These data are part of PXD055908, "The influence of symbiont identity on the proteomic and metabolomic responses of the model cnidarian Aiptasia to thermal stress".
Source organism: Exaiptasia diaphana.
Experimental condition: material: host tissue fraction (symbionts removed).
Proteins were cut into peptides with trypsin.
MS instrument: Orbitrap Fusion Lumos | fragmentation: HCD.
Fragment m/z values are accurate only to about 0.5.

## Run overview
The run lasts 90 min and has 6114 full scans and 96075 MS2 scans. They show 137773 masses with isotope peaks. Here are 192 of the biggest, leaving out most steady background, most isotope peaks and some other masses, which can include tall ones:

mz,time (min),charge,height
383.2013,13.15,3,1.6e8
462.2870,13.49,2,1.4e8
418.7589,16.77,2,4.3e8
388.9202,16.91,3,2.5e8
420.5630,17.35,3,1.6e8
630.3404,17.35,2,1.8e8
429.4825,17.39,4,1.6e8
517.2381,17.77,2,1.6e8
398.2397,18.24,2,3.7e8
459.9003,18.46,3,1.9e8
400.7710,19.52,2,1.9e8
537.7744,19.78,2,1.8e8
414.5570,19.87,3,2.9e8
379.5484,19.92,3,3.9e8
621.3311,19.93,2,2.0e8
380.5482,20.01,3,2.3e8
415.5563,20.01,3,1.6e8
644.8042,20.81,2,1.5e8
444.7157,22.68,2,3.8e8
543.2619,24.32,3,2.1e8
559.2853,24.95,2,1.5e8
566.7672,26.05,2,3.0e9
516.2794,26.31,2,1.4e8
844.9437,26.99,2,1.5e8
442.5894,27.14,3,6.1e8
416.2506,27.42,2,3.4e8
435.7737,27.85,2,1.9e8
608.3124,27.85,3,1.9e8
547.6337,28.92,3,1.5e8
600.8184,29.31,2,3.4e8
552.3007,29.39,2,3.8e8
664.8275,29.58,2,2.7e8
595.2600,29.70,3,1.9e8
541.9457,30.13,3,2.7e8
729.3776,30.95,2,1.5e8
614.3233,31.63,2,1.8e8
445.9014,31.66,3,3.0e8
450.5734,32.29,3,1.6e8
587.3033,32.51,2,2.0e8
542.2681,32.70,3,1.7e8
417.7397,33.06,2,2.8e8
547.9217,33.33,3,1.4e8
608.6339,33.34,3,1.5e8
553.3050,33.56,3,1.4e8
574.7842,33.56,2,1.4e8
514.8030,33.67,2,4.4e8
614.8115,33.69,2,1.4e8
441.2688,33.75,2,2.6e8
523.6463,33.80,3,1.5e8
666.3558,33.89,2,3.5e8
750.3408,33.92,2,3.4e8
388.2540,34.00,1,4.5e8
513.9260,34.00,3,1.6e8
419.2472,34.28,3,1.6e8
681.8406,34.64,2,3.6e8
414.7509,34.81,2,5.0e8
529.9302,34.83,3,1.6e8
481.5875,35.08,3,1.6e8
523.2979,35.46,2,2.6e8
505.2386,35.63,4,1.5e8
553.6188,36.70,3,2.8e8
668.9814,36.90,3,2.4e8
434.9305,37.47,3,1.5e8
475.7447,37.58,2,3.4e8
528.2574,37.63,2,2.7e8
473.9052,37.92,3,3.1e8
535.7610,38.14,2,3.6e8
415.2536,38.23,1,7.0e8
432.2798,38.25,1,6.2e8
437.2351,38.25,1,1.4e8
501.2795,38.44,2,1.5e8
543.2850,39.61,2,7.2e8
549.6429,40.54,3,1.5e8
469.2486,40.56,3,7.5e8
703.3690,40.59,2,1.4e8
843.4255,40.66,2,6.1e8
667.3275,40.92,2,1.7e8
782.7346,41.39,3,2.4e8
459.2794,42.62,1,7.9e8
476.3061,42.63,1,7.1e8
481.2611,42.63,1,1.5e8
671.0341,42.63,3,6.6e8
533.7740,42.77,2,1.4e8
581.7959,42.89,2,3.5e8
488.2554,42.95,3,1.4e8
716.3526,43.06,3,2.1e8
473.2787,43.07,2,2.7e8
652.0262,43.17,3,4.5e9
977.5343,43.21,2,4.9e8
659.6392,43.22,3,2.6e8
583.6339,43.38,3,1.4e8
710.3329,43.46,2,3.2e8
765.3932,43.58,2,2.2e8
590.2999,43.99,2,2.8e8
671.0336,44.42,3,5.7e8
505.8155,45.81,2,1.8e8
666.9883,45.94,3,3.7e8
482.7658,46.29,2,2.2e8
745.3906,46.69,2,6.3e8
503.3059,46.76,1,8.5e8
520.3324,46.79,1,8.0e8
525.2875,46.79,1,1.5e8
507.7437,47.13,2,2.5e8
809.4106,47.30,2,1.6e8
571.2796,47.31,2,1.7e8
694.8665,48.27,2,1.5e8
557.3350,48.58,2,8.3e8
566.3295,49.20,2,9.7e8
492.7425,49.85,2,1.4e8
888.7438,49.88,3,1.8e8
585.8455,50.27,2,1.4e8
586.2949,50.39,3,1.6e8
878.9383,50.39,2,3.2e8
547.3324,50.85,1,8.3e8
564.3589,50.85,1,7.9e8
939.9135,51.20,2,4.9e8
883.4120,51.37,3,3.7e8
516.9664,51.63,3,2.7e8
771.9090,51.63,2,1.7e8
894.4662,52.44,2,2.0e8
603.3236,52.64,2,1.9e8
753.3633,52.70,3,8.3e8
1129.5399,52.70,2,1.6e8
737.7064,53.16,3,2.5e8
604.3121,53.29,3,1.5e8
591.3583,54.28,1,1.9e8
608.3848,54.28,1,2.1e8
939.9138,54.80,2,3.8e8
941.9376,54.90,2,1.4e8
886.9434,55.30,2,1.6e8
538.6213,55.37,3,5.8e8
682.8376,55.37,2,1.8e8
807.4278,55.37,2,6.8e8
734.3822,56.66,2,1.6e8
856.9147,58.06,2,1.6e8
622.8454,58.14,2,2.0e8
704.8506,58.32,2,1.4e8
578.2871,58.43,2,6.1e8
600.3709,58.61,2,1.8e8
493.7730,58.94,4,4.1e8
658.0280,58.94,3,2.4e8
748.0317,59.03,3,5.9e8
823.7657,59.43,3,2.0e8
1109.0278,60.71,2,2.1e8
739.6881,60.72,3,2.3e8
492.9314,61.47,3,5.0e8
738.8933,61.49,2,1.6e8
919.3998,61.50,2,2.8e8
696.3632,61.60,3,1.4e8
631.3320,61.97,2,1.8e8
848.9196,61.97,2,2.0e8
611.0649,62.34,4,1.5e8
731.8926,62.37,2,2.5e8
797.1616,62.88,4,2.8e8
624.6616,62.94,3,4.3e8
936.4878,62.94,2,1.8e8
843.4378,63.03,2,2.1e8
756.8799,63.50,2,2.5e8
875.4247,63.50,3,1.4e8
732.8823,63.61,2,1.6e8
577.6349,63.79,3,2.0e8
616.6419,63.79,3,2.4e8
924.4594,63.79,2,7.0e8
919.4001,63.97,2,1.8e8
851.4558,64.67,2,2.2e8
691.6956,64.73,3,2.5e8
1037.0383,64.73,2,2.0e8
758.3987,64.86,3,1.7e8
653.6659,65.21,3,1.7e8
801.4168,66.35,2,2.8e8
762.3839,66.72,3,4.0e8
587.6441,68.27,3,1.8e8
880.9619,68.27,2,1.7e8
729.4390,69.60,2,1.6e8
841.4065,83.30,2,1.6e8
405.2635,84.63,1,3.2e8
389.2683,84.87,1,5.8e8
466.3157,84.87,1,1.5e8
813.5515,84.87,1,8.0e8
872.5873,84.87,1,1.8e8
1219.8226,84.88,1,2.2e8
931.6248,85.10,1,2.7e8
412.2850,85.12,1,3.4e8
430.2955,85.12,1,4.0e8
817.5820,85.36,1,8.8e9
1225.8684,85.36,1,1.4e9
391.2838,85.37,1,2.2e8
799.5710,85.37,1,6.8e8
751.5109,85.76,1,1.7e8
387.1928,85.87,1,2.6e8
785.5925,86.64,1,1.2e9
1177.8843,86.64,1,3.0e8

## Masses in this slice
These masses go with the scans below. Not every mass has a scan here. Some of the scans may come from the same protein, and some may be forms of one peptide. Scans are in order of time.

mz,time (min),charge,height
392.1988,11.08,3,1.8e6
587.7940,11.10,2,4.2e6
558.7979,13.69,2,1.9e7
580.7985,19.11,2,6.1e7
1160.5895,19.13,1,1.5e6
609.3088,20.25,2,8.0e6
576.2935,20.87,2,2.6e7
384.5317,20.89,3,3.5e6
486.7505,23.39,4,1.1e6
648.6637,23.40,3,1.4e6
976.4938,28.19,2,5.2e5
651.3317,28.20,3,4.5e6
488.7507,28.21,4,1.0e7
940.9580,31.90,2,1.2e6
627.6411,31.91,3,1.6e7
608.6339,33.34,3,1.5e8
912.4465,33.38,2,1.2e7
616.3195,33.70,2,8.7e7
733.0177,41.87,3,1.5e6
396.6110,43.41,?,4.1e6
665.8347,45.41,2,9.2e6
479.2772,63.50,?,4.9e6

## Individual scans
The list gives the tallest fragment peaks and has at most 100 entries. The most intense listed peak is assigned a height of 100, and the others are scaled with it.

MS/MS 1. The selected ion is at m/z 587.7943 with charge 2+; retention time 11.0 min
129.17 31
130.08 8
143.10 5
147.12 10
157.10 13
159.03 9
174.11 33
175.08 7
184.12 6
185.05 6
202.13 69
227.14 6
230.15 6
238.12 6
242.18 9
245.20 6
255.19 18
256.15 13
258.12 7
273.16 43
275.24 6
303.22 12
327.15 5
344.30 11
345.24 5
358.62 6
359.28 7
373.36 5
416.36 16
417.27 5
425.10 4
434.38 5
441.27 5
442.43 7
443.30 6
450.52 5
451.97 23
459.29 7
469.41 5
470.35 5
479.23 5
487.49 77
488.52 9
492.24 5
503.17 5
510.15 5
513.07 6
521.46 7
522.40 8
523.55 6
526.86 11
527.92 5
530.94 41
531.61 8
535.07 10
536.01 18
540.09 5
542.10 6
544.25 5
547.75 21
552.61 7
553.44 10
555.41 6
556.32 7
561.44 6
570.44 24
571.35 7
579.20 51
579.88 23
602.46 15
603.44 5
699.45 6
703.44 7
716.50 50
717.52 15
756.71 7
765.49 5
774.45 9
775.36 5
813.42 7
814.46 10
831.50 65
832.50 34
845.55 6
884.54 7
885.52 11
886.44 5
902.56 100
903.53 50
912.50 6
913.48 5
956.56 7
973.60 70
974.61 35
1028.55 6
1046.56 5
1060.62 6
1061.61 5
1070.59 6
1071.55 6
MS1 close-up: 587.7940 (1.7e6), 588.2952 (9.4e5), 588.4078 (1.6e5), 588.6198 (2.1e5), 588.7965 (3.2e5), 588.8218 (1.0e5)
Annotation: 147.12 -> y1 | 303.22 -> y2 | 416.36 -> y3 | 602.46 -> y5 | 716.50 -> y6 | 831.50 -> y7 | 902.56 -> y8 | 451.97 -> y8 2+ | 973.60 -> y9 | 1060.62 -> y10 | 530.94 -> y10 2+ | 202.13 -> b2 | 273.16 -> b3 | 344.30 -> b4 | 459.29 -> b5 | 1028.55 -> b10 | 129.17 -> y1-H2O | 469.41 -> y4-H2O | 470.35 -> y4-NH3 | 699.45 -> y6-NH3 | 813.42 -> y7-H2O | 814.46 -> y7-NH3 | 884.54 -> y8-H2O | 885.52 -> y8-NH3 | 956.56 -> y9-NH3 | 184.12 -> b2-H2O | 185.05 -> b2-NH3 | 255.19 -> b3-H2O | 327.15 -> b4-NH3 | 441.27 -> b5-H2O | 556.32 -> b6-NH3 | 174.11 -> a2 | 245.20 -> a3 | 487.49 -> y4 or y9 2+ | 579.20 -> p-H2O 2+ | 417.27 -> y3 isotope | 603.44 -> y5 isotope | 717.52 -> y6 isotope | 832.50 -> y7 isotope | 886.44 -> y8-NH3 isotope | 903.53 -> y8 isotope | 974.61 -> y9 isotope
Best candidate: NSAADNDALRK (0.99)
Protein: Uncharacterized protein (A0A913WWE5)

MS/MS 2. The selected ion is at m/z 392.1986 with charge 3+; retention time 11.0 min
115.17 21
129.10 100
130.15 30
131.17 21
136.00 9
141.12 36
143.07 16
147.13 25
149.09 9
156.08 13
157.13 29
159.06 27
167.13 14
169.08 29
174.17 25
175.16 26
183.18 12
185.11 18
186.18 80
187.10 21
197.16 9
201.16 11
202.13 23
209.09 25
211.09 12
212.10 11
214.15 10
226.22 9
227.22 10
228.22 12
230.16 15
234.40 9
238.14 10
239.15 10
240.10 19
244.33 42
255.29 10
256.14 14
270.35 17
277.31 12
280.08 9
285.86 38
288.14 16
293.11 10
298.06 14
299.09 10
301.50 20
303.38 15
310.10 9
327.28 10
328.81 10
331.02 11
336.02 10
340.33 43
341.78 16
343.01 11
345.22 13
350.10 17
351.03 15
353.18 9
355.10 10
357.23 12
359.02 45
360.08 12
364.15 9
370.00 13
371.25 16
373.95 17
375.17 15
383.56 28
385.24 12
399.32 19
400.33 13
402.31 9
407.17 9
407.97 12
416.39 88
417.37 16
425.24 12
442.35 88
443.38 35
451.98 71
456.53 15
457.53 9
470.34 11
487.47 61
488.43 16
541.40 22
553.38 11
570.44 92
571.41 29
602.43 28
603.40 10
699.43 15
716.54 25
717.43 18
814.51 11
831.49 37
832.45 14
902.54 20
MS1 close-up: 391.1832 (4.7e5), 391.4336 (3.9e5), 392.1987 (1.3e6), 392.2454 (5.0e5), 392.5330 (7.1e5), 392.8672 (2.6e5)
Same neutral mass as scan 1, at another charge and at about the same time. Recurring here: that scan's y1, y2, y3, y5, y6, y7, y8 and y8 2+.
Annotation: 147.13 -> y1 | 303.38 -> y2 | 416.39 -> y3 | 244.33 -> y4 2+ | 602.43 -> y5 | 716.54 -> y6 | 359.02 -> y6 2+ | 831.49 -> y7 | 902.54 -> y8 | 451.98 -> y8 2+ | 202.13 -> b2 | 230.16 -> b5 2+ | 129.10 -> y1-H2O | 399.32 -> y3-NH3 | 470.34 -> y4-NH3 | 185.11 -> b2-NH3 | 256.14 -> b3-NH3 | 174.17 -> a2 | 487.47 -> y4 or y9 2+ | 417.37 -> y3 isotope | 603.40 -> y5 isotope | 832.45 -> y7 isotope
Best candidate: NSAADNDALRK (0.99)
Protein: Uncharacterized protein (A0A913WWE5)

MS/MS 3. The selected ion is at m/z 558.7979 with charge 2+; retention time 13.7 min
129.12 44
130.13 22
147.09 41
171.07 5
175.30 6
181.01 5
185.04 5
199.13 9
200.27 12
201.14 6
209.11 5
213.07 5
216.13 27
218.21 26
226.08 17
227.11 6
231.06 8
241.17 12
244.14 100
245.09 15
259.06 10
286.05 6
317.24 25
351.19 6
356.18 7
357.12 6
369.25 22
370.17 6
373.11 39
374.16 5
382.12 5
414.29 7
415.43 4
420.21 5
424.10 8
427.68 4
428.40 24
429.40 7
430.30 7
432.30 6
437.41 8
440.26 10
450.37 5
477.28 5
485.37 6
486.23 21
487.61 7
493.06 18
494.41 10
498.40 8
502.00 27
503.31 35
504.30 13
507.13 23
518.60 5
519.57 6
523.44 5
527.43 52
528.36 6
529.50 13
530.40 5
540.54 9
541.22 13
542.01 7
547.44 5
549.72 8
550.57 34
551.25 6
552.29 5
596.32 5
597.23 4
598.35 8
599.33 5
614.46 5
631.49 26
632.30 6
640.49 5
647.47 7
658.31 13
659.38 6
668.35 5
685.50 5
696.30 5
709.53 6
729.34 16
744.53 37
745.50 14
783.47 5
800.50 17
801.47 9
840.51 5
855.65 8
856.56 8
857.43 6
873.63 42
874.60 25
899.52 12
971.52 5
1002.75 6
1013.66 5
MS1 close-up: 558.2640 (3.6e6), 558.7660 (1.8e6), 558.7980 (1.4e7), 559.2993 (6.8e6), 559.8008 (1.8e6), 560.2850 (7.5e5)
Annotation: 147.09 -> y1 | 218.21 -> y2 | 317.24 -> y3 | 432.30 -> y4 | 503.31 -> y5 | 631.49 -> y6 | 744.53 -> y7 | 873.63 -> y8 | 502.00 -> y9 2+ | 244.14 -> b2 | 373.11 -> b3 | 486.23 -> b4 | 685.50 -> b6 | 800.50 -> b7 | 899.52 -> b8 | 129.12 -> y1-H2O | 200.27 -> y2-H2O | 414.29 -> y4-H2O | 485.37 -> y5-H2O | 856.56 -> y8-NH3 | 428.40 -> y8-H2O 2+ | 226.08 -> b2-H2O | 356.18 -> b3-NH3 | 596.32 -> b5-H2O | 668.35 -> b6-NH3 | 783.47 -> b7-NH3 | 216.13 -> a2 | 374.16 -> b3 isotope | 504.30 -> y5 isotope | 632.30 -> y6 isotope | 745.50 -> y7 isotope | 801.47 -> b7 isotope | 874.60 -> y8 isotope
Best candidate: NEELKADVAK (0.99)
Protein: Uncharacterized protein (A0A913WWE5)

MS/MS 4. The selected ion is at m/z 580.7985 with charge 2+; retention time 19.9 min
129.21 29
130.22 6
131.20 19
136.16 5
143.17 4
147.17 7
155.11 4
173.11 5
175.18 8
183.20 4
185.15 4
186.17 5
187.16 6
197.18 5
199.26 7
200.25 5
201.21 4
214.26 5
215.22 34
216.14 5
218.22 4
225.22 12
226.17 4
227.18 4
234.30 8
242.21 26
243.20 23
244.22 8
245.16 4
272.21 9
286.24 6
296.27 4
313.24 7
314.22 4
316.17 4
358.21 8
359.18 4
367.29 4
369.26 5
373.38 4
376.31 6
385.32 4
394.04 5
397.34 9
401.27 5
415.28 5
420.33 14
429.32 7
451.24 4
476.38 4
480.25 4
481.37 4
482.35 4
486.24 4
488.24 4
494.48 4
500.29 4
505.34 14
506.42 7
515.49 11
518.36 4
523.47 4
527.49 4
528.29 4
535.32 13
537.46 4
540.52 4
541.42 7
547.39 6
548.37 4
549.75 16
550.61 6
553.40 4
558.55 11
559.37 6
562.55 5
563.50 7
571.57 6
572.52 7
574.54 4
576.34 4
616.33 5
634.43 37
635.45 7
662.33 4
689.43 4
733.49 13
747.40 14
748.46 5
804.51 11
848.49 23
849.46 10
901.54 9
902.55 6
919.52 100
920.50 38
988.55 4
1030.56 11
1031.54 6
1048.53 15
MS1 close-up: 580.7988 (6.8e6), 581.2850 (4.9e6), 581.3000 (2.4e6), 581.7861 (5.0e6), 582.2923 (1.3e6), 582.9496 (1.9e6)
Annotation: 175.18 -> y1 | 376.31 -> y3 | 505.34 -> y4 | 634.43 -> y5 | 747.40 -> y6 | 848.49 -> y7 | 919.52 -> y8 | 242.21 -> b2 | 313.24 -> b3 | 527.49 -> b5 | 358.21 -> y3-H2O | 488.24 -> y4-NH3 | 616.33 -> y5-H2O | 901.54 -> y8-H2O | 1030.56 -> y9-NH3 | 515.49 -> y9-H2O 2+ | 225.22 -> b2-NH3 | 296.27 -> b3-NH3 | 397.34 -> b4-NH3 | 214.26 -> a2 | 635.45 -> y5 isotope | 748.46 -> y6 isotope | 849.46 -> y7 isotope | 920.50 -> y8 isotope | 1031.54 -> y9-NH3 isotope
Best candidate: LQATLEENSR (0.99)
Protein: Uncharacterized protein (A0A913WWE5)

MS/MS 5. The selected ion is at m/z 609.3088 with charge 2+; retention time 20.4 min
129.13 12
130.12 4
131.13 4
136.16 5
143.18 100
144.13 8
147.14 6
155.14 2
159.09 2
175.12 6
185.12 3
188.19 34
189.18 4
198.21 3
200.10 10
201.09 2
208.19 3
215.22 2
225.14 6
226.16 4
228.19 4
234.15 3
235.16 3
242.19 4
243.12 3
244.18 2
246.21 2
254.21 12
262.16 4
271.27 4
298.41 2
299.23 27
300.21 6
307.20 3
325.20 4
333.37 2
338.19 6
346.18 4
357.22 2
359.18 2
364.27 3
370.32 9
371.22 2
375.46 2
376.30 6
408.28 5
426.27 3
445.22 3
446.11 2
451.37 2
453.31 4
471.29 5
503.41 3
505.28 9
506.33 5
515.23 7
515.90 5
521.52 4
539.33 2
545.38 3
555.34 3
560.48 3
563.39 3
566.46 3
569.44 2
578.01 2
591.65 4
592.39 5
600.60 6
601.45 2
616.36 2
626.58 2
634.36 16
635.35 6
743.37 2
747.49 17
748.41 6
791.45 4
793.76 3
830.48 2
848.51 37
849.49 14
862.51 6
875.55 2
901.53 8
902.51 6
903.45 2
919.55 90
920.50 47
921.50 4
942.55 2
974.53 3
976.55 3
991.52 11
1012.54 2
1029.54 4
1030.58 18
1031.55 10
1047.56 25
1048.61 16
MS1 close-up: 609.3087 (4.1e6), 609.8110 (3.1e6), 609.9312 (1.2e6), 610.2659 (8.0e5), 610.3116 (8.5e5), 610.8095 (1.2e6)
Against scan 4, this peptide measures about 57.02 Da heavier. Recurring here: scan 4's y1, y3, y4, y5, y6, y7 and y8. Shifted by that mass: scan 4's b2 to 299.23, b3 to 370.32.
Annotation: 175.12 -> y1 | 262.16 -> y2 | 376.30 -> y3 | 505.28 -> y4 | 634.36 -> y5 | 747.49 -> y6 | 848.51 -> y7 | 919.55 -> y8 | 1047.56 -> y9 | 299.23 -> b2 | 370.32 -> b3 | 471.29 -> b4 | 616.36 -> y5-H2O | 830.48 -> y7-H2O | 901.53 -> y8-H2O | 1029.54 -> y9-H2O | 1030.58 -> y9-NH3 | 453.31 -> b4-H2O | 566.46 -> b5-H2O | 143.18 -> a1 | 271.27 -> a2 | 371.22 -> b3 isotope | 635.35 -> y5 isotope | 748.41 -> y6 isotope | 849.49 -> y7 isotope | 920.50 -> y8 isotope | 1031.55 -> y9-NH3 isotope | 1048.61 -> y9 isotope
Best candidate: (cam)-LQATLEENSR (0.85)
Protein: Uncharacterized protein (A0A913WWE5)

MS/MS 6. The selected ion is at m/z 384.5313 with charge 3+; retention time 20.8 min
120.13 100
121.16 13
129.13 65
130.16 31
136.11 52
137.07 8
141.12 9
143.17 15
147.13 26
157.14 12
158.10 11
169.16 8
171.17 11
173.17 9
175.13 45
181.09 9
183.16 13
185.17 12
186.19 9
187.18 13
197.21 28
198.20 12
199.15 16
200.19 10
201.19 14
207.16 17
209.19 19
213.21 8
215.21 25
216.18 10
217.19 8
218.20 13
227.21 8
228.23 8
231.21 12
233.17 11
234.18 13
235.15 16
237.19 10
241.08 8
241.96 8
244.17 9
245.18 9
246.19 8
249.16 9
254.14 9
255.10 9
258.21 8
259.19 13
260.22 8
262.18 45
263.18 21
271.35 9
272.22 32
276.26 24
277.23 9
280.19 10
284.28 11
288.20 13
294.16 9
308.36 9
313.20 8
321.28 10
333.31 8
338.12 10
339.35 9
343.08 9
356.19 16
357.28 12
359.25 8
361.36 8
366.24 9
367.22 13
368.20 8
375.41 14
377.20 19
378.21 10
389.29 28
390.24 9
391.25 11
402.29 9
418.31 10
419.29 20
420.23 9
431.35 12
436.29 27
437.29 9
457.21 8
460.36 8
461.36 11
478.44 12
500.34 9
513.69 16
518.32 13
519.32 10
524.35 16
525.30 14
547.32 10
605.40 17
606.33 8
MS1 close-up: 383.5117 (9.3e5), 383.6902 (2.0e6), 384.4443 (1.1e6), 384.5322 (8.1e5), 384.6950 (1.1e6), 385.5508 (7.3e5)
Annotation: 175.13 -> y1 | 276.26 -> y2 | 389.29 -> y3 | 518.32 -> y4 | 605.40 -> y5 | 367.22 -> y6 2+ | 272.22 -> b2 | 419.29 -> b3 | 547.32 -> b4 | 129.13 -> a1 | 244.17 -> a2 | 391.25 -> a3 | 120.13 -> imm(F) | 390.24 -> y3 isotope | 606.33 -> y5 isotope
Best candidate: RDFQSELTR (0.98)
Protein: Uncharacterized protein (A0A913WWE5)

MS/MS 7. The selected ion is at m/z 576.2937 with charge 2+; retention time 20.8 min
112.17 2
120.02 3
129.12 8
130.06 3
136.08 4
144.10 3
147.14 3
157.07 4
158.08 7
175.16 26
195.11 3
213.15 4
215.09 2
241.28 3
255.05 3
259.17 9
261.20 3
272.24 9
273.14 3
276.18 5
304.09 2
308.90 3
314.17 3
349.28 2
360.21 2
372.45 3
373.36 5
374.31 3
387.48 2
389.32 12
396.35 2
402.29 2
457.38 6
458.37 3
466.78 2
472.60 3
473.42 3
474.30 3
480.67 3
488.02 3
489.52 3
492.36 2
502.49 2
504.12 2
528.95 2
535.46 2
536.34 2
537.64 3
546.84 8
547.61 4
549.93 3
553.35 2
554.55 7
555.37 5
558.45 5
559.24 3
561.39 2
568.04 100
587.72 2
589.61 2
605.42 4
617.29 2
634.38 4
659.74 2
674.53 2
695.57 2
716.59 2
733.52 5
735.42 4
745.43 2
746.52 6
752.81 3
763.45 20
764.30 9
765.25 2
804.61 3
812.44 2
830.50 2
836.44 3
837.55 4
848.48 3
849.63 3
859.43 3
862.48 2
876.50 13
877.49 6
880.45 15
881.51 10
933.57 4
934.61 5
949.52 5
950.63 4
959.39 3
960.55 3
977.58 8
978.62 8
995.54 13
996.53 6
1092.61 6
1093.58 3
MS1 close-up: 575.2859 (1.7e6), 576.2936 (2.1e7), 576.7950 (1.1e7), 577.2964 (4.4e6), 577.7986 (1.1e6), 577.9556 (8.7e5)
Same neutral mass as scan 6, in a different charge state and at about the same time. Shared peaks include scan 6's b2, y1, y2, y3 and y5.
Annotation: 175.16 -> y1 | 276.18 -> y2 | 389.32 -> y3 | 605.42 -> y5 | 733.52 -> y6 | 880.45 -> y7 | 995.54 -> y8 | 272.24 -> b2 | 634.38 -> b5 | 763.45 -> b6 | 876.50 -> b7 | 977.58 -> b8 | 259.17 -> y2-NH3 | 862.48 -> y7-H2O | 402.29 -> b3-NH3 | 617.29 -> b5-NH3 | 745.43 -> b6-H2O | 859.43 -> b7-NH3 | 960.55 -> b8-NH3 | 129.12 -> a1 | 764.30 -> b6 isotope | 877.49 -> b7 isotope | 881.51 -> y7 isotope | 996.53 -> y8 isotope
Best candidate: RDFQSELTR (0.99)
Protein: Uncharacterized protein (A0A913WWE5)

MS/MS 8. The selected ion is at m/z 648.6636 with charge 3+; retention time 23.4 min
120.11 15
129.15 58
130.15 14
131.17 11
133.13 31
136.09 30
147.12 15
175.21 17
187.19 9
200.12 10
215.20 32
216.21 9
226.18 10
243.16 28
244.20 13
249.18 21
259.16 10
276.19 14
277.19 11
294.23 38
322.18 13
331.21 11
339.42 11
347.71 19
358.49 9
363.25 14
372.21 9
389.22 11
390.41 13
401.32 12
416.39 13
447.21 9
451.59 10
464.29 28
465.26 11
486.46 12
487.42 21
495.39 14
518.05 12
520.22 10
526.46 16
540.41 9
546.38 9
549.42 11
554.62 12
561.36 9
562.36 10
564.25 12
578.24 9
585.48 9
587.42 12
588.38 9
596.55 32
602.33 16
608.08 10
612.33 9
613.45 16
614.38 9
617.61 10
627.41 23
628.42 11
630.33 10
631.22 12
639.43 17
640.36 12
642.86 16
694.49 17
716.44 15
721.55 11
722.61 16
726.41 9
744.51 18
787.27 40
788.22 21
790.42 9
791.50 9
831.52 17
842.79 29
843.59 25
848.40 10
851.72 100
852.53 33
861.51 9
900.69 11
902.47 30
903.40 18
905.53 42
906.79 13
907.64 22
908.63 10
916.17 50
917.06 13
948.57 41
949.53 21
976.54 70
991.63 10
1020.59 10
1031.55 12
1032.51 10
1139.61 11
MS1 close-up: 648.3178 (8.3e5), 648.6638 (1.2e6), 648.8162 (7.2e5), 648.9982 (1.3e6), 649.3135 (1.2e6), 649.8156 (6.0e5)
Relative to scan 1, the neutral mass is about 769.39 Da heavier. Shared peaks include that scan's y1, y3, y5, y6, y7 and y8.
Annotation: 147.12 -> y1 | 416.39 -> y3 | 602.33 -> y5 | 716.44 -> y6 | 831.52 -> y7 | 902.47 -> y8 | 722.61 -> y13 2+ | 787.27 -> y14 2+ | 851.72 -> y15 2+ | 916.17 -> y16 2+ | 243.16 -> b2 | 372.21 -> b3 | 486.46 -> b8 2+ | 129.15 -> y1-H2O | 215.20 -> a2 | 487.42 -> y4 or y9 2+ | 642.86 -> p-H2O 3+ | 903.40 -> y8 isotope
Best candidate: LEEELRNSAADNDALRK (0.99)
Protein: Uncharacterized protein (A0A913WWE5)

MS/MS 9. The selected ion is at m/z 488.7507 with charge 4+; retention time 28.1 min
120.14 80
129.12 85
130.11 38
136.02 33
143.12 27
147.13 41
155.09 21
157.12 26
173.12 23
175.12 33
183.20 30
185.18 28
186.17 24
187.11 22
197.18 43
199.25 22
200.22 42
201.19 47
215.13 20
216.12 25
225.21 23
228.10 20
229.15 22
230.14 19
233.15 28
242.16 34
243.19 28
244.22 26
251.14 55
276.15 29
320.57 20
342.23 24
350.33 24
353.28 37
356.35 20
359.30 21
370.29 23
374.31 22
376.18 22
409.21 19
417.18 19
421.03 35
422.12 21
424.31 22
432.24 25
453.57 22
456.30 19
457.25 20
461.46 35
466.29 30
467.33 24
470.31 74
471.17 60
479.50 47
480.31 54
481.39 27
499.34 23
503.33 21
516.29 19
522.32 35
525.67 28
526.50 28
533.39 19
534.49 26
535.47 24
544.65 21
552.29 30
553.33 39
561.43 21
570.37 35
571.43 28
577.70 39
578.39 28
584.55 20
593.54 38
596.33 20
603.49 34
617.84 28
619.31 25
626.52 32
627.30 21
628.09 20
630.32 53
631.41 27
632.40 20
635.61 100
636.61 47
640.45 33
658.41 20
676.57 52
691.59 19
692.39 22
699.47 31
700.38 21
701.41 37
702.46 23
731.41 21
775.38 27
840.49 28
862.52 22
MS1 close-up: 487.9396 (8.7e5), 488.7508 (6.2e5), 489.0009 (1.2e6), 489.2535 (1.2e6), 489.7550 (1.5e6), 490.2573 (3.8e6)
Annotation: 147.13 -> y1 | 432.24 -> y3 | 503.33 -> y4 | 640.45 -> y5 | 840.49 -> y7 | 470.31 -> y8 2+ | 534.49 -> y9 2+ | 577.70 -> y10 2+ | 635.61 -> y11 2+ | 499.34 -> b4 | 570.37 -> b5 | 129.12 -> y1-H2O | 215.13 -> a2
Best candidate: ELQQALDSQVAEHAERK (0.99)
Protein: Uncharacterized protein (A0A913WWE5)

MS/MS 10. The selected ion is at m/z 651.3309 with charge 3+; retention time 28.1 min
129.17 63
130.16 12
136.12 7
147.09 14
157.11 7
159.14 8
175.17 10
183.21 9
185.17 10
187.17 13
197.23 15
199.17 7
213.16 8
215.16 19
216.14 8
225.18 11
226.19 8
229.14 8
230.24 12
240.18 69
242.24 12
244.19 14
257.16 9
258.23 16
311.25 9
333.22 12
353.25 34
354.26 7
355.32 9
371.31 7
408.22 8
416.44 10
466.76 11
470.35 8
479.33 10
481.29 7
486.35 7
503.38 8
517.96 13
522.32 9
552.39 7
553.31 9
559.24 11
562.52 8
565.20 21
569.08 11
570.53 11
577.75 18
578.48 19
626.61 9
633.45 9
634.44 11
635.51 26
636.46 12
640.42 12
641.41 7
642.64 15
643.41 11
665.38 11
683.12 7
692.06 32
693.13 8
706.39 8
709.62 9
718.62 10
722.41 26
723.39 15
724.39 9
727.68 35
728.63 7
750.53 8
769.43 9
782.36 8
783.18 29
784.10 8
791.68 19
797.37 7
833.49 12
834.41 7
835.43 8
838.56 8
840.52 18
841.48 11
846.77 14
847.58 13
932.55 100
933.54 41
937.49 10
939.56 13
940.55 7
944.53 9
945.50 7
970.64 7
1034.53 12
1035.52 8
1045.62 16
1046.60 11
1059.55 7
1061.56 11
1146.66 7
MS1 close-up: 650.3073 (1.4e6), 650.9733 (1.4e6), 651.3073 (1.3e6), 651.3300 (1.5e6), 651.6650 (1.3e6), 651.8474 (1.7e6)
The same neutral mass as scan 9, in a different charge state and at about the same time. Shared peaks include that scan's y1, y4, y5, y7, y8 2+, y10 2+ and y11 2+.
Annotation: 147.09 -> y1 | 503.38 -> y4 | 640.42 -> y5 | 769.43 -> y6 | 840.52 -> y7 | 939.56 -> y8 | 470.35 -> y8 2+ | 577.75 -> y10 2+ | 635.51 -> y11 2+ | 692.06 -> y12 2+ | 727.68 -> y13 2+ | 791.68 -> y14 2+ | 371.31 -> b3 | 129.17 -> y1-H2O | 486.35 -> y4-NH3 | 782.36 -> y14-H2O 2+ | 225.18 -> b2-H2O | 353.25 -> b3-H2O | 481.29 -> b4-H2O | 552.39 -> b5-H2O | 553.31 -> b5-NH3 | 665.38 -> b6-H2O | 215.16 -> a2 | 841.48 -> y7 isotope | 940.55 -> y8 isotope
Best candidate: ELQQALDSQVAEHAERK (0.99)
Protein: Uncharacterized protein (A0A913WWE5)

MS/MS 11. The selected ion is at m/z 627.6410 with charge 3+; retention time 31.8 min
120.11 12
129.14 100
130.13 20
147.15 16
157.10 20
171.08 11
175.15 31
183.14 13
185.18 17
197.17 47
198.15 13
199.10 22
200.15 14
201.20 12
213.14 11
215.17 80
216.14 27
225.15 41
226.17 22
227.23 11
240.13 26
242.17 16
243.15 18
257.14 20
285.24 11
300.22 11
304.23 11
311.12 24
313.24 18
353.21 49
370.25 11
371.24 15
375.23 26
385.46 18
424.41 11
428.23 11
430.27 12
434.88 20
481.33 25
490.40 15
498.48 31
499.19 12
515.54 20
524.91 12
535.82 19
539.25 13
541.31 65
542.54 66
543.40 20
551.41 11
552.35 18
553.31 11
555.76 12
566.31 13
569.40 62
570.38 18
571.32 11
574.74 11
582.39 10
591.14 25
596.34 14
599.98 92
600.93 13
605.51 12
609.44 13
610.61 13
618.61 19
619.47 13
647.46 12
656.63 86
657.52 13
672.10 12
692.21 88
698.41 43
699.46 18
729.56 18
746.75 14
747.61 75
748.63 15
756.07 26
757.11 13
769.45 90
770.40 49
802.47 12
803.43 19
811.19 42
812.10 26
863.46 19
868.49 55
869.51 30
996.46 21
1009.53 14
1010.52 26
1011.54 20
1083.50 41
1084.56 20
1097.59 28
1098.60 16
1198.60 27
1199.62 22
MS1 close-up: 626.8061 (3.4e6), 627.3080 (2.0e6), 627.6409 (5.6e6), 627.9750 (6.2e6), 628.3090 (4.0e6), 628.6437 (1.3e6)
Relative to scan 10, the neutral mass is about 71.07 Da lighter. Shared peaks include that scan's b3. Moved by the same mass, divided by the ion's charge: scan 10's y5 to 569.40 (y4 here), y6 to 698.41 (y5 here), y7 to 769.45 (y6 here), y8 to 868.49 (y7 here), y10 2+ to 542.54 (y9 2+ here).
Annotation: 175.15 -> y1 | 304.23 -> y2 | 375.23 -> y3 | 569.40 -> y4 | 698.41 -> y5 | 769.45 -> y6 | 868.49 -> y7 | 996.46 -> y8 | 1083.50 -> y9 | 542.54 -> y9 2+ | 1198.60 -> y10 | 599.98 -> y10 2+ | 656.63 -> y11 2+ | 692.21 -> y12 2+ | 756.07 -> y13 2+ | 243.15 -> b2 | 371.24 -> b3 | 225.15 -> b2-H2O | 353.21 -> b3-H2O | 481.33 -> b4-H2O | 215.17 -> a2 | 552.35 -> b5-H2O or y4-NH3 | 699.46 -> y5 isotope | 770.40 -> y6 isotope | 869.51 -> y7 isotope | 1084.56 -> y9 isotope | 1199.62 -> y10 isotope
Best candidate: ELQQALDSQVAEH(cam)AER (0.75)
Protein: Uncharacterized protein (A0A913WWE5), if the peptide is right

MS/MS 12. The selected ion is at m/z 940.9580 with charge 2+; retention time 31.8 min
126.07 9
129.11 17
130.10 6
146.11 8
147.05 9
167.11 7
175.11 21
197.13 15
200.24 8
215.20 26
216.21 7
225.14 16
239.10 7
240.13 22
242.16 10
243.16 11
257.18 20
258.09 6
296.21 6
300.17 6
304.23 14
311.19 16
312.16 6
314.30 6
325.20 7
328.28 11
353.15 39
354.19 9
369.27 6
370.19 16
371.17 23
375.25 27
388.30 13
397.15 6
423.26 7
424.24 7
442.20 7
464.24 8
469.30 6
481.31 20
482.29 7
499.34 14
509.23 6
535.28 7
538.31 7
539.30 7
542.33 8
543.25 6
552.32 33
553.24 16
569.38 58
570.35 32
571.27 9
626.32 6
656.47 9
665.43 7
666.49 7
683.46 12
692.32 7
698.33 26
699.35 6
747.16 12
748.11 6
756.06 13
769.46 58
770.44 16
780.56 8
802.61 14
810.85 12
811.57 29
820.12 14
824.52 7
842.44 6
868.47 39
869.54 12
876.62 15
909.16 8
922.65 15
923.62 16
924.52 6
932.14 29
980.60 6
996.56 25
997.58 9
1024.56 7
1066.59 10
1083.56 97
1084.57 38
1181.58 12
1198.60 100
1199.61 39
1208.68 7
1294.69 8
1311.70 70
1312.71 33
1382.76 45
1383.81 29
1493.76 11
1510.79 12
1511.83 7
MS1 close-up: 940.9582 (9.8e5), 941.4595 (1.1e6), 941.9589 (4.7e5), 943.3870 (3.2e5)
Compared with scan 10, this peptide measures about 71.07 Da lighter. The peaks in common include that scan's b3. Shifted by that mass, divided by the ion's charge: scan 10's y5 to 569.38 (y4 here), y6 to 698.33 (y5 here), y7 to 769.46 (y6 here), y8 to 868.47 (y7 here), y12 2+ to 656.47 (y11 2+ here).
Annotation: 175.11 -> y1 | 304.23 -> y2 | 375.25 -> y3 | 569.38 -> y4 | 698.33 -> y5 | 769.46 -> y6 | 868.47 -> y7 | 996.56 -> y8 | 1083.56 -> y9 | 1198.60 -> y10 | 1311.70 -> y11 | 656.47 -> y11 2+ | 1382.76 -> y12 | 1510.79 -> y13 | 756.06 -> y13 2+ | 820.12 -> y14 2+ | 876.62 -> y15 2+ | 243.16 -> b2 | 371.17 -> b3 | 499.34 -> b4 | 683.46 -> b6 | 1066.59 -> y9-NH3 | 1181.58 -> y10-NH3 | 1493.76 -> y13-NH3 | 225.14 -> b2-H2O | 353.15 -> b3-H2O | 481.31 -> b4-H2O | 552.32 -> b5-H2O | 665.43 -> b6-H2O | 215.20 -> a2 | 542.33 -> a5 or y9 2+ | 780.56 -> b7-H2O or b14-H2O 2+ | 932.14 -> p-H2O 2+ | 699.35 -> y5 isotope | 869.54 -> y7 isotope | 997.58 -> y8 isotope | 1084.57 -> y9 isotope | 1199.61 -> y10 isotope | 1383.81 -> y12 isotope | 1511.83 -> y13 isotope
Best candidate: ELQQALDSQVAEH(cam)AER (0.90)
Protein: Uncharacterized protein (A0A913WWE5)

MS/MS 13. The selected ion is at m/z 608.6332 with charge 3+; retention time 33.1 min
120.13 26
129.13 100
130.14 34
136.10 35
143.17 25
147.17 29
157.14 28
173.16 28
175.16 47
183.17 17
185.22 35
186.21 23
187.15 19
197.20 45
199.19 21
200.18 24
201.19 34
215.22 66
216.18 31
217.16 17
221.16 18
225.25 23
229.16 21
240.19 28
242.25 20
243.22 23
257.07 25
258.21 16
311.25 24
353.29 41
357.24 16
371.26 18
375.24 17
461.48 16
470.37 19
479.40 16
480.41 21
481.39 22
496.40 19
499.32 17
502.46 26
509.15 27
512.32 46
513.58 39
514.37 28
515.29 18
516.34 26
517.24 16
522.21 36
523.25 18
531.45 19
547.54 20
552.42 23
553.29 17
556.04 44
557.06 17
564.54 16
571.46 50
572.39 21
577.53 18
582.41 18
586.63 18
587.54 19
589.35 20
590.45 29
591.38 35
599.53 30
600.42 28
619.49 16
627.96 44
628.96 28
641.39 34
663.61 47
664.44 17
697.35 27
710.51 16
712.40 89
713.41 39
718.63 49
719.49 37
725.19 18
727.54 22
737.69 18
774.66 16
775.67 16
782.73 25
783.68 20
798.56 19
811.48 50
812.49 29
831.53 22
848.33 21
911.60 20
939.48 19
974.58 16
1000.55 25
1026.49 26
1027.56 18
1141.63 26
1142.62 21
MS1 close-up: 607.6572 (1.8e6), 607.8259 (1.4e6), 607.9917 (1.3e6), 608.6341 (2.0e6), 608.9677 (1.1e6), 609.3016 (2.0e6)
Compared with scan 12, the neutral mass is about 57.02 Da lighter. Shared peaks include that scan's b2, b3, b4, y1 and y3. Shifted by that mass: scan 12's y4 to 512.32, y5 to 641.39, y6 to 712.40, y7 to 811.48, y8 to 939.48.
Annotation: 175.16 -> y1 | 375.24 -> y3 | 512.32 -> y4 | 641.39 -> y5 | 712.40 -> y6 | 811.48 -> y7 | 939.48 -> y8 | 470.37 -> y8 2+ | 1026.49 -> y9 | 513.58 -> y9 2+ | 1141.63 -> y10 | 571.46 -> y10 2+ | 627.96 -> y11 2+ | 663.61 -> y12 2+ | 727.54 -> y13 2+ | 243.22 -> b2 | 371.26 -> b3 | 499.32 -> b4 | 157.14 -> y1-H2O | 215.22 -> a2 | 713.41 -> y6 isotope | 812.49 -> y7 isotope | 1027.56 -> y9 isotope | 1142.62 -> y10 isotope
Best candidate: ELQQALDSQVAEHAER (0.99)
Protein: Uncharacterized protein (A0A913WWE5)

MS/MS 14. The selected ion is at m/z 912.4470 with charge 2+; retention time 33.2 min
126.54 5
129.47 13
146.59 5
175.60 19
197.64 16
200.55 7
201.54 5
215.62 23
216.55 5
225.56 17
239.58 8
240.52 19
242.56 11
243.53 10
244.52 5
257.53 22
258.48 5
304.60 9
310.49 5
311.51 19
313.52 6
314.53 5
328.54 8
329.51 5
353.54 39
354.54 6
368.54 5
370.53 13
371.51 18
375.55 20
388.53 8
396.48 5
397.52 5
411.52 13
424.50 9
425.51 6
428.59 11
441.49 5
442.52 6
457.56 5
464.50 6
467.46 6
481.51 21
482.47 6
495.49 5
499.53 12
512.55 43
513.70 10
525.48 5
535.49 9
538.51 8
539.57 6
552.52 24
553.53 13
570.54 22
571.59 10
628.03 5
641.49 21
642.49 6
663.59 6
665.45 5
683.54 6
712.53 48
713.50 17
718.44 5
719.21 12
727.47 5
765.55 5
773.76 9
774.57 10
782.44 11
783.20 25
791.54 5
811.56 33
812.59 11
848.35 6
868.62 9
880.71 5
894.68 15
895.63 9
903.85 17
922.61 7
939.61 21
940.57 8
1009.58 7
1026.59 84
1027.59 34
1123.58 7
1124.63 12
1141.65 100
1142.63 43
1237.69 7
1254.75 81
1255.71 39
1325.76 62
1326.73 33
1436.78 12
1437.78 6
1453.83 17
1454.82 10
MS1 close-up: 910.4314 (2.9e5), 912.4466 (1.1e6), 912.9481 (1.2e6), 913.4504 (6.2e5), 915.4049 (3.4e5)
Same neutral mass as scan 13, at another charge and at about the same time. Recurring here: scan 13's y5, y6, y7, y8, y9, y10, y11 2+ and y12 2+.
Annotation: 375.55 -> y3 | 512.55 -> y4 | 641.49 -> y5 | 712.53 -> y6 | 811.56 -> y7 | 939.61 -> y8 | 1026.59 -> y9 | 1141.65 -> y10 | 1254.75 -> y11 | 628.03 -> y11 2+ | 1325.76 -> y12 | 663.59 -> y12 2+ | 1453.83 -> y13 | 791.54 -> y14 2+ | 848.35 -> y15 2+ | 371.51 -> b3 | 499.53 -> b4 | 570.54 -> b5 | 683.54 -> b6 | 495.49 -> y4-NH3 | 922.61 -> y8-NH3 | 1009.58 -> y9-NH3 | 1123.58 -> y10-H2O | 1124.63 -> y10-NH3 | 1237.69 -> y11-NH3 | 1436.78 -> y13-NH3 | 353.54 -> b3-H2O | 481.51 -> b4-H2O | 552.52 -> b5-H2O | 665.45 -> b6-H2O | 868.62 -> b8-NH3 | 903.85 -> p-H2O 2+ | 513.70 -> y4 isotope | 571.59 -> b5 isotope | 642.49 -> y5 isotope | 713.50 -> y6 isotope | 812.59 -> y7 isotope | 940.57 -> y8 isotope | 1027.59 -> y9 isotope | 1142.63 -> y10 isotope | 1255.71 -> y11 isotope | 1326.73 -> y12 isotope | 1437.78 -> y13-NH3 isotope | 1454.82 -> y13 isotope
Best candidate: ELQQALDSQVAEHAER (0.99)
Protein: Uncharacterized protein (A0A913WWE5)

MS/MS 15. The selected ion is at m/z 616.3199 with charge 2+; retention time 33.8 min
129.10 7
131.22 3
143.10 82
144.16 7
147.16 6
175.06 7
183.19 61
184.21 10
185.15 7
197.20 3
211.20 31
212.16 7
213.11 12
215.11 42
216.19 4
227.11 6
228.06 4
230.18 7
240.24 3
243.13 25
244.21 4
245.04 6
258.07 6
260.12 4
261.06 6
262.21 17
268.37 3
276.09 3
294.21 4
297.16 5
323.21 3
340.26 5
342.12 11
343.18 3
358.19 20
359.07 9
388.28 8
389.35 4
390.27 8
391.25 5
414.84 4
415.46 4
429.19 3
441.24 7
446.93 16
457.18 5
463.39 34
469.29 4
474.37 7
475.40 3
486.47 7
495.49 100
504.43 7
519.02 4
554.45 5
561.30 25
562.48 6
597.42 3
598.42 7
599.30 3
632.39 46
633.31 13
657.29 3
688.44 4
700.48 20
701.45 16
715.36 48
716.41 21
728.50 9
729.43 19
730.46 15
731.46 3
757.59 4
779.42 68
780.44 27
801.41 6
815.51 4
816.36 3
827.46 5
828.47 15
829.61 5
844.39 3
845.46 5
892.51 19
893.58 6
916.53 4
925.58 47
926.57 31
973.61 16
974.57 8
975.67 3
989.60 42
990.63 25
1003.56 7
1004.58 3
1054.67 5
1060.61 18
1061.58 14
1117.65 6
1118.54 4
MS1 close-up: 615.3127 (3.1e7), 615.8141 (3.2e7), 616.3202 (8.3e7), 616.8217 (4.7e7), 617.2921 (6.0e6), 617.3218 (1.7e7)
Annotation: 262.21 -> y2 | 391.25 -> y3 | 504.43 -> y4 | 561.30 -> y5 | 632.39 -> y6 | 779.42 -> y7 | 390.27 -> y7 2+ | 892.51 -> y8 | 446.93 -> y8 2+ | 989.60 -> y9 | 495.49 -> y9 2+ | 243.13 -> b2 | 340.26 -> b3 | 728.50 -> b7 | 215.11 -> a2 | 562.48 -> y5 isotope | 633.31 -> y6 isotope | 780.44 -> y7 isotope | 893.58 -> y8 isotope | 990.63 -> y9 isotope
Best candidate: IEPIM(ox)AGLESR (0.99)
Protein: Uncharacterized protein (A0A913WWE5)

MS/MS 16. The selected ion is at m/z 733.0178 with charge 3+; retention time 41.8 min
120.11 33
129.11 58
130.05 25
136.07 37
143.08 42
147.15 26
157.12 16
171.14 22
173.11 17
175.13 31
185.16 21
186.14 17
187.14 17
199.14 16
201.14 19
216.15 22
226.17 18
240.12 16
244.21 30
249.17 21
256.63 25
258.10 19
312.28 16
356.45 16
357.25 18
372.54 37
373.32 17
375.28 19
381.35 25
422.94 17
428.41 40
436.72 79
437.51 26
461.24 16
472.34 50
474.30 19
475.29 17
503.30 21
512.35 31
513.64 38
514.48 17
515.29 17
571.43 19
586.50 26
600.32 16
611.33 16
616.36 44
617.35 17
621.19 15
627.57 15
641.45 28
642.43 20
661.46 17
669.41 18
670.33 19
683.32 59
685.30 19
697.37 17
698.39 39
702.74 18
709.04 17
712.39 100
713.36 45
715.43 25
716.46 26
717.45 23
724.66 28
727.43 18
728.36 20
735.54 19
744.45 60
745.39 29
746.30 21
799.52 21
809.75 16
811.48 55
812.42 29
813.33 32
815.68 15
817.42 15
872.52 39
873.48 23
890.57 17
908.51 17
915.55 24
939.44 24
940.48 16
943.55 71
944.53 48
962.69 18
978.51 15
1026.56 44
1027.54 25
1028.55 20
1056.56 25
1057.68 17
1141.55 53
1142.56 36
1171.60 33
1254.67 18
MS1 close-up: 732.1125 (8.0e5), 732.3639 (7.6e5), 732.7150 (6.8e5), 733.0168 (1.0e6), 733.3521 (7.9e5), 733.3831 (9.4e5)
Relative to scan 14, this peptide measures about 373.15 Da heavier. Shared peaks include that scan's y4, y5, y6, y7, y8, y9, y10 and y11. Moved by the same mass: that scan's b3 to 744.45 (b5 here), b4 to 872.52 (b6 here), b5 to 943.55 (b7 here), b6 to 1056.56 (b8 here).
Annotation: 175.13 -> y1 | 375.28 -> y3 | 512.35 -> y4 | 641.45 -> y5 | 712.39 -> y6 | 811.48 -> y7 | 939.44 -> y8 | 1026.56 -> y9 | 513.64 -> y9 2+ | 1141.55 -> y10 | 571.43 -> y10 2+ | 1254.67 -> y11 | 503.30 -> b3 | 616.36 -> b4 | 744.45 -> b5 | 872.52 -> b6 | 943.55 -> b7 | 472.34 -> b7 2+ | 1056.56 -> b8 | 1171.60 -> b9 | 586.50 -> b9 2+ | 716.46 -> a5 | 915.55 -> a7 | 357.25 -> b2-NH3 or y3-H2O | 617.35 -> b4 isotope | 713.36 -> y6 isotope | 745.39 -> b5 isotope | 812.42 -> y7 isotope | 873.48 -> b6 isotope | 940.48 -> y8 isotope | 944.53 -> b7 isotope | 1027.54 -> y9 isotope | 1057.68 -> b8 isotope | 1142.56 -> y10 isotope
Best candidate: (cam)-C(cam)RELQQALDSQVAEHAER (0.55); or C(cam)RE(cam)LQQALDSQVAEHAER (0.15)
Protein: Uncharacterized protein (A0A913WWE5), if the peptide is right

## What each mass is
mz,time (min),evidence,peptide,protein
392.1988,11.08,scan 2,NSAADNDALRK,Uncharacterized protein (A0A913WWE5)
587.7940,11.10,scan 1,NSAADNDALRK,Uncharacterized protein (A0A913WWE5)
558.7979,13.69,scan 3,NEELKADVAK,Uncharacterized protein (A0A913WWE5)
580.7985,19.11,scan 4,LQATLEENSR,Uncharacterized protein (A0A913WWE5)
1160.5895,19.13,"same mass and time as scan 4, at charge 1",LQATLEENSR,Uncharacterized protein (A0A913WWE5)
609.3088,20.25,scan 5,(cam)-LQATLEENSR,Uncharacterized protein (A0A913WWE5)
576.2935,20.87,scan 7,RDFQSELTR,Uncharacterized protein (A0A913WWE5)
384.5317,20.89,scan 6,RDFQSELTR,Uncharacterized protein (A0A913WWE5)
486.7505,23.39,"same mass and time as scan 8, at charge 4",LEEELRNSAADNDALRK,Uncharacterized protein (A0A913WWE5)
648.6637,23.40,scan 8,LEEELRNSAADNDALRK,Uncharacterized protein (A0A913WWE5)
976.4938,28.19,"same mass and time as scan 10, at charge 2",ELQQALDSQVAEHAERK,Uncharacterized protein (A0A913WWE5)
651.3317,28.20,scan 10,ELQQALDSQVAEHAERK,Uncharacterized protein (A0A913WWE5)
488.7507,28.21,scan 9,ELQQALDSQVAEHAERK,Uncharacterized protein (A0A913WWE5)
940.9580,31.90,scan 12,ELQQALDSQVAEH(cam)AER,Uncharacterized protein (A0A913WWE5)
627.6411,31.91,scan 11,ELQQALDSQVAEH(cam)AER (uncertain),"Uncharacterized protein (A0A913WWE5), if the peptide is right"
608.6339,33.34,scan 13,ELQQALDSQVAEHAER,Uncharacterized protein (A0A913WWE5)
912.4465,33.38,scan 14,ELQQALDSQVAEHAER,Uncharacterized protein (A0A913WWE5)
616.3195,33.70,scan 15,IEPIM(ox)AGLESR,Uncharacterized protein (A0A913WWE5)
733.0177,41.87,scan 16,(cam)-C(cam)RELQQALDSQVAEHAER (uncertain),"Uncharacterized protein (A0A913WWE5), if the peptide is right"
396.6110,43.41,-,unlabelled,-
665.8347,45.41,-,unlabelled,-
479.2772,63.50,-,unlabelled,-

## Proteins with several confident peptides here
- Scans 1, 2, 3, 4, 5, 6, 7, 8, 9, 10, 12, 13, 14 and 15: 8 peptides of Uncharacterized protein (A0A913WWE5). These scans cover residues 2258-2267, 2274-2290, 2296-2312 and 2329-2358 of its 2825 residues. Scans 11 and 16 may belong here too.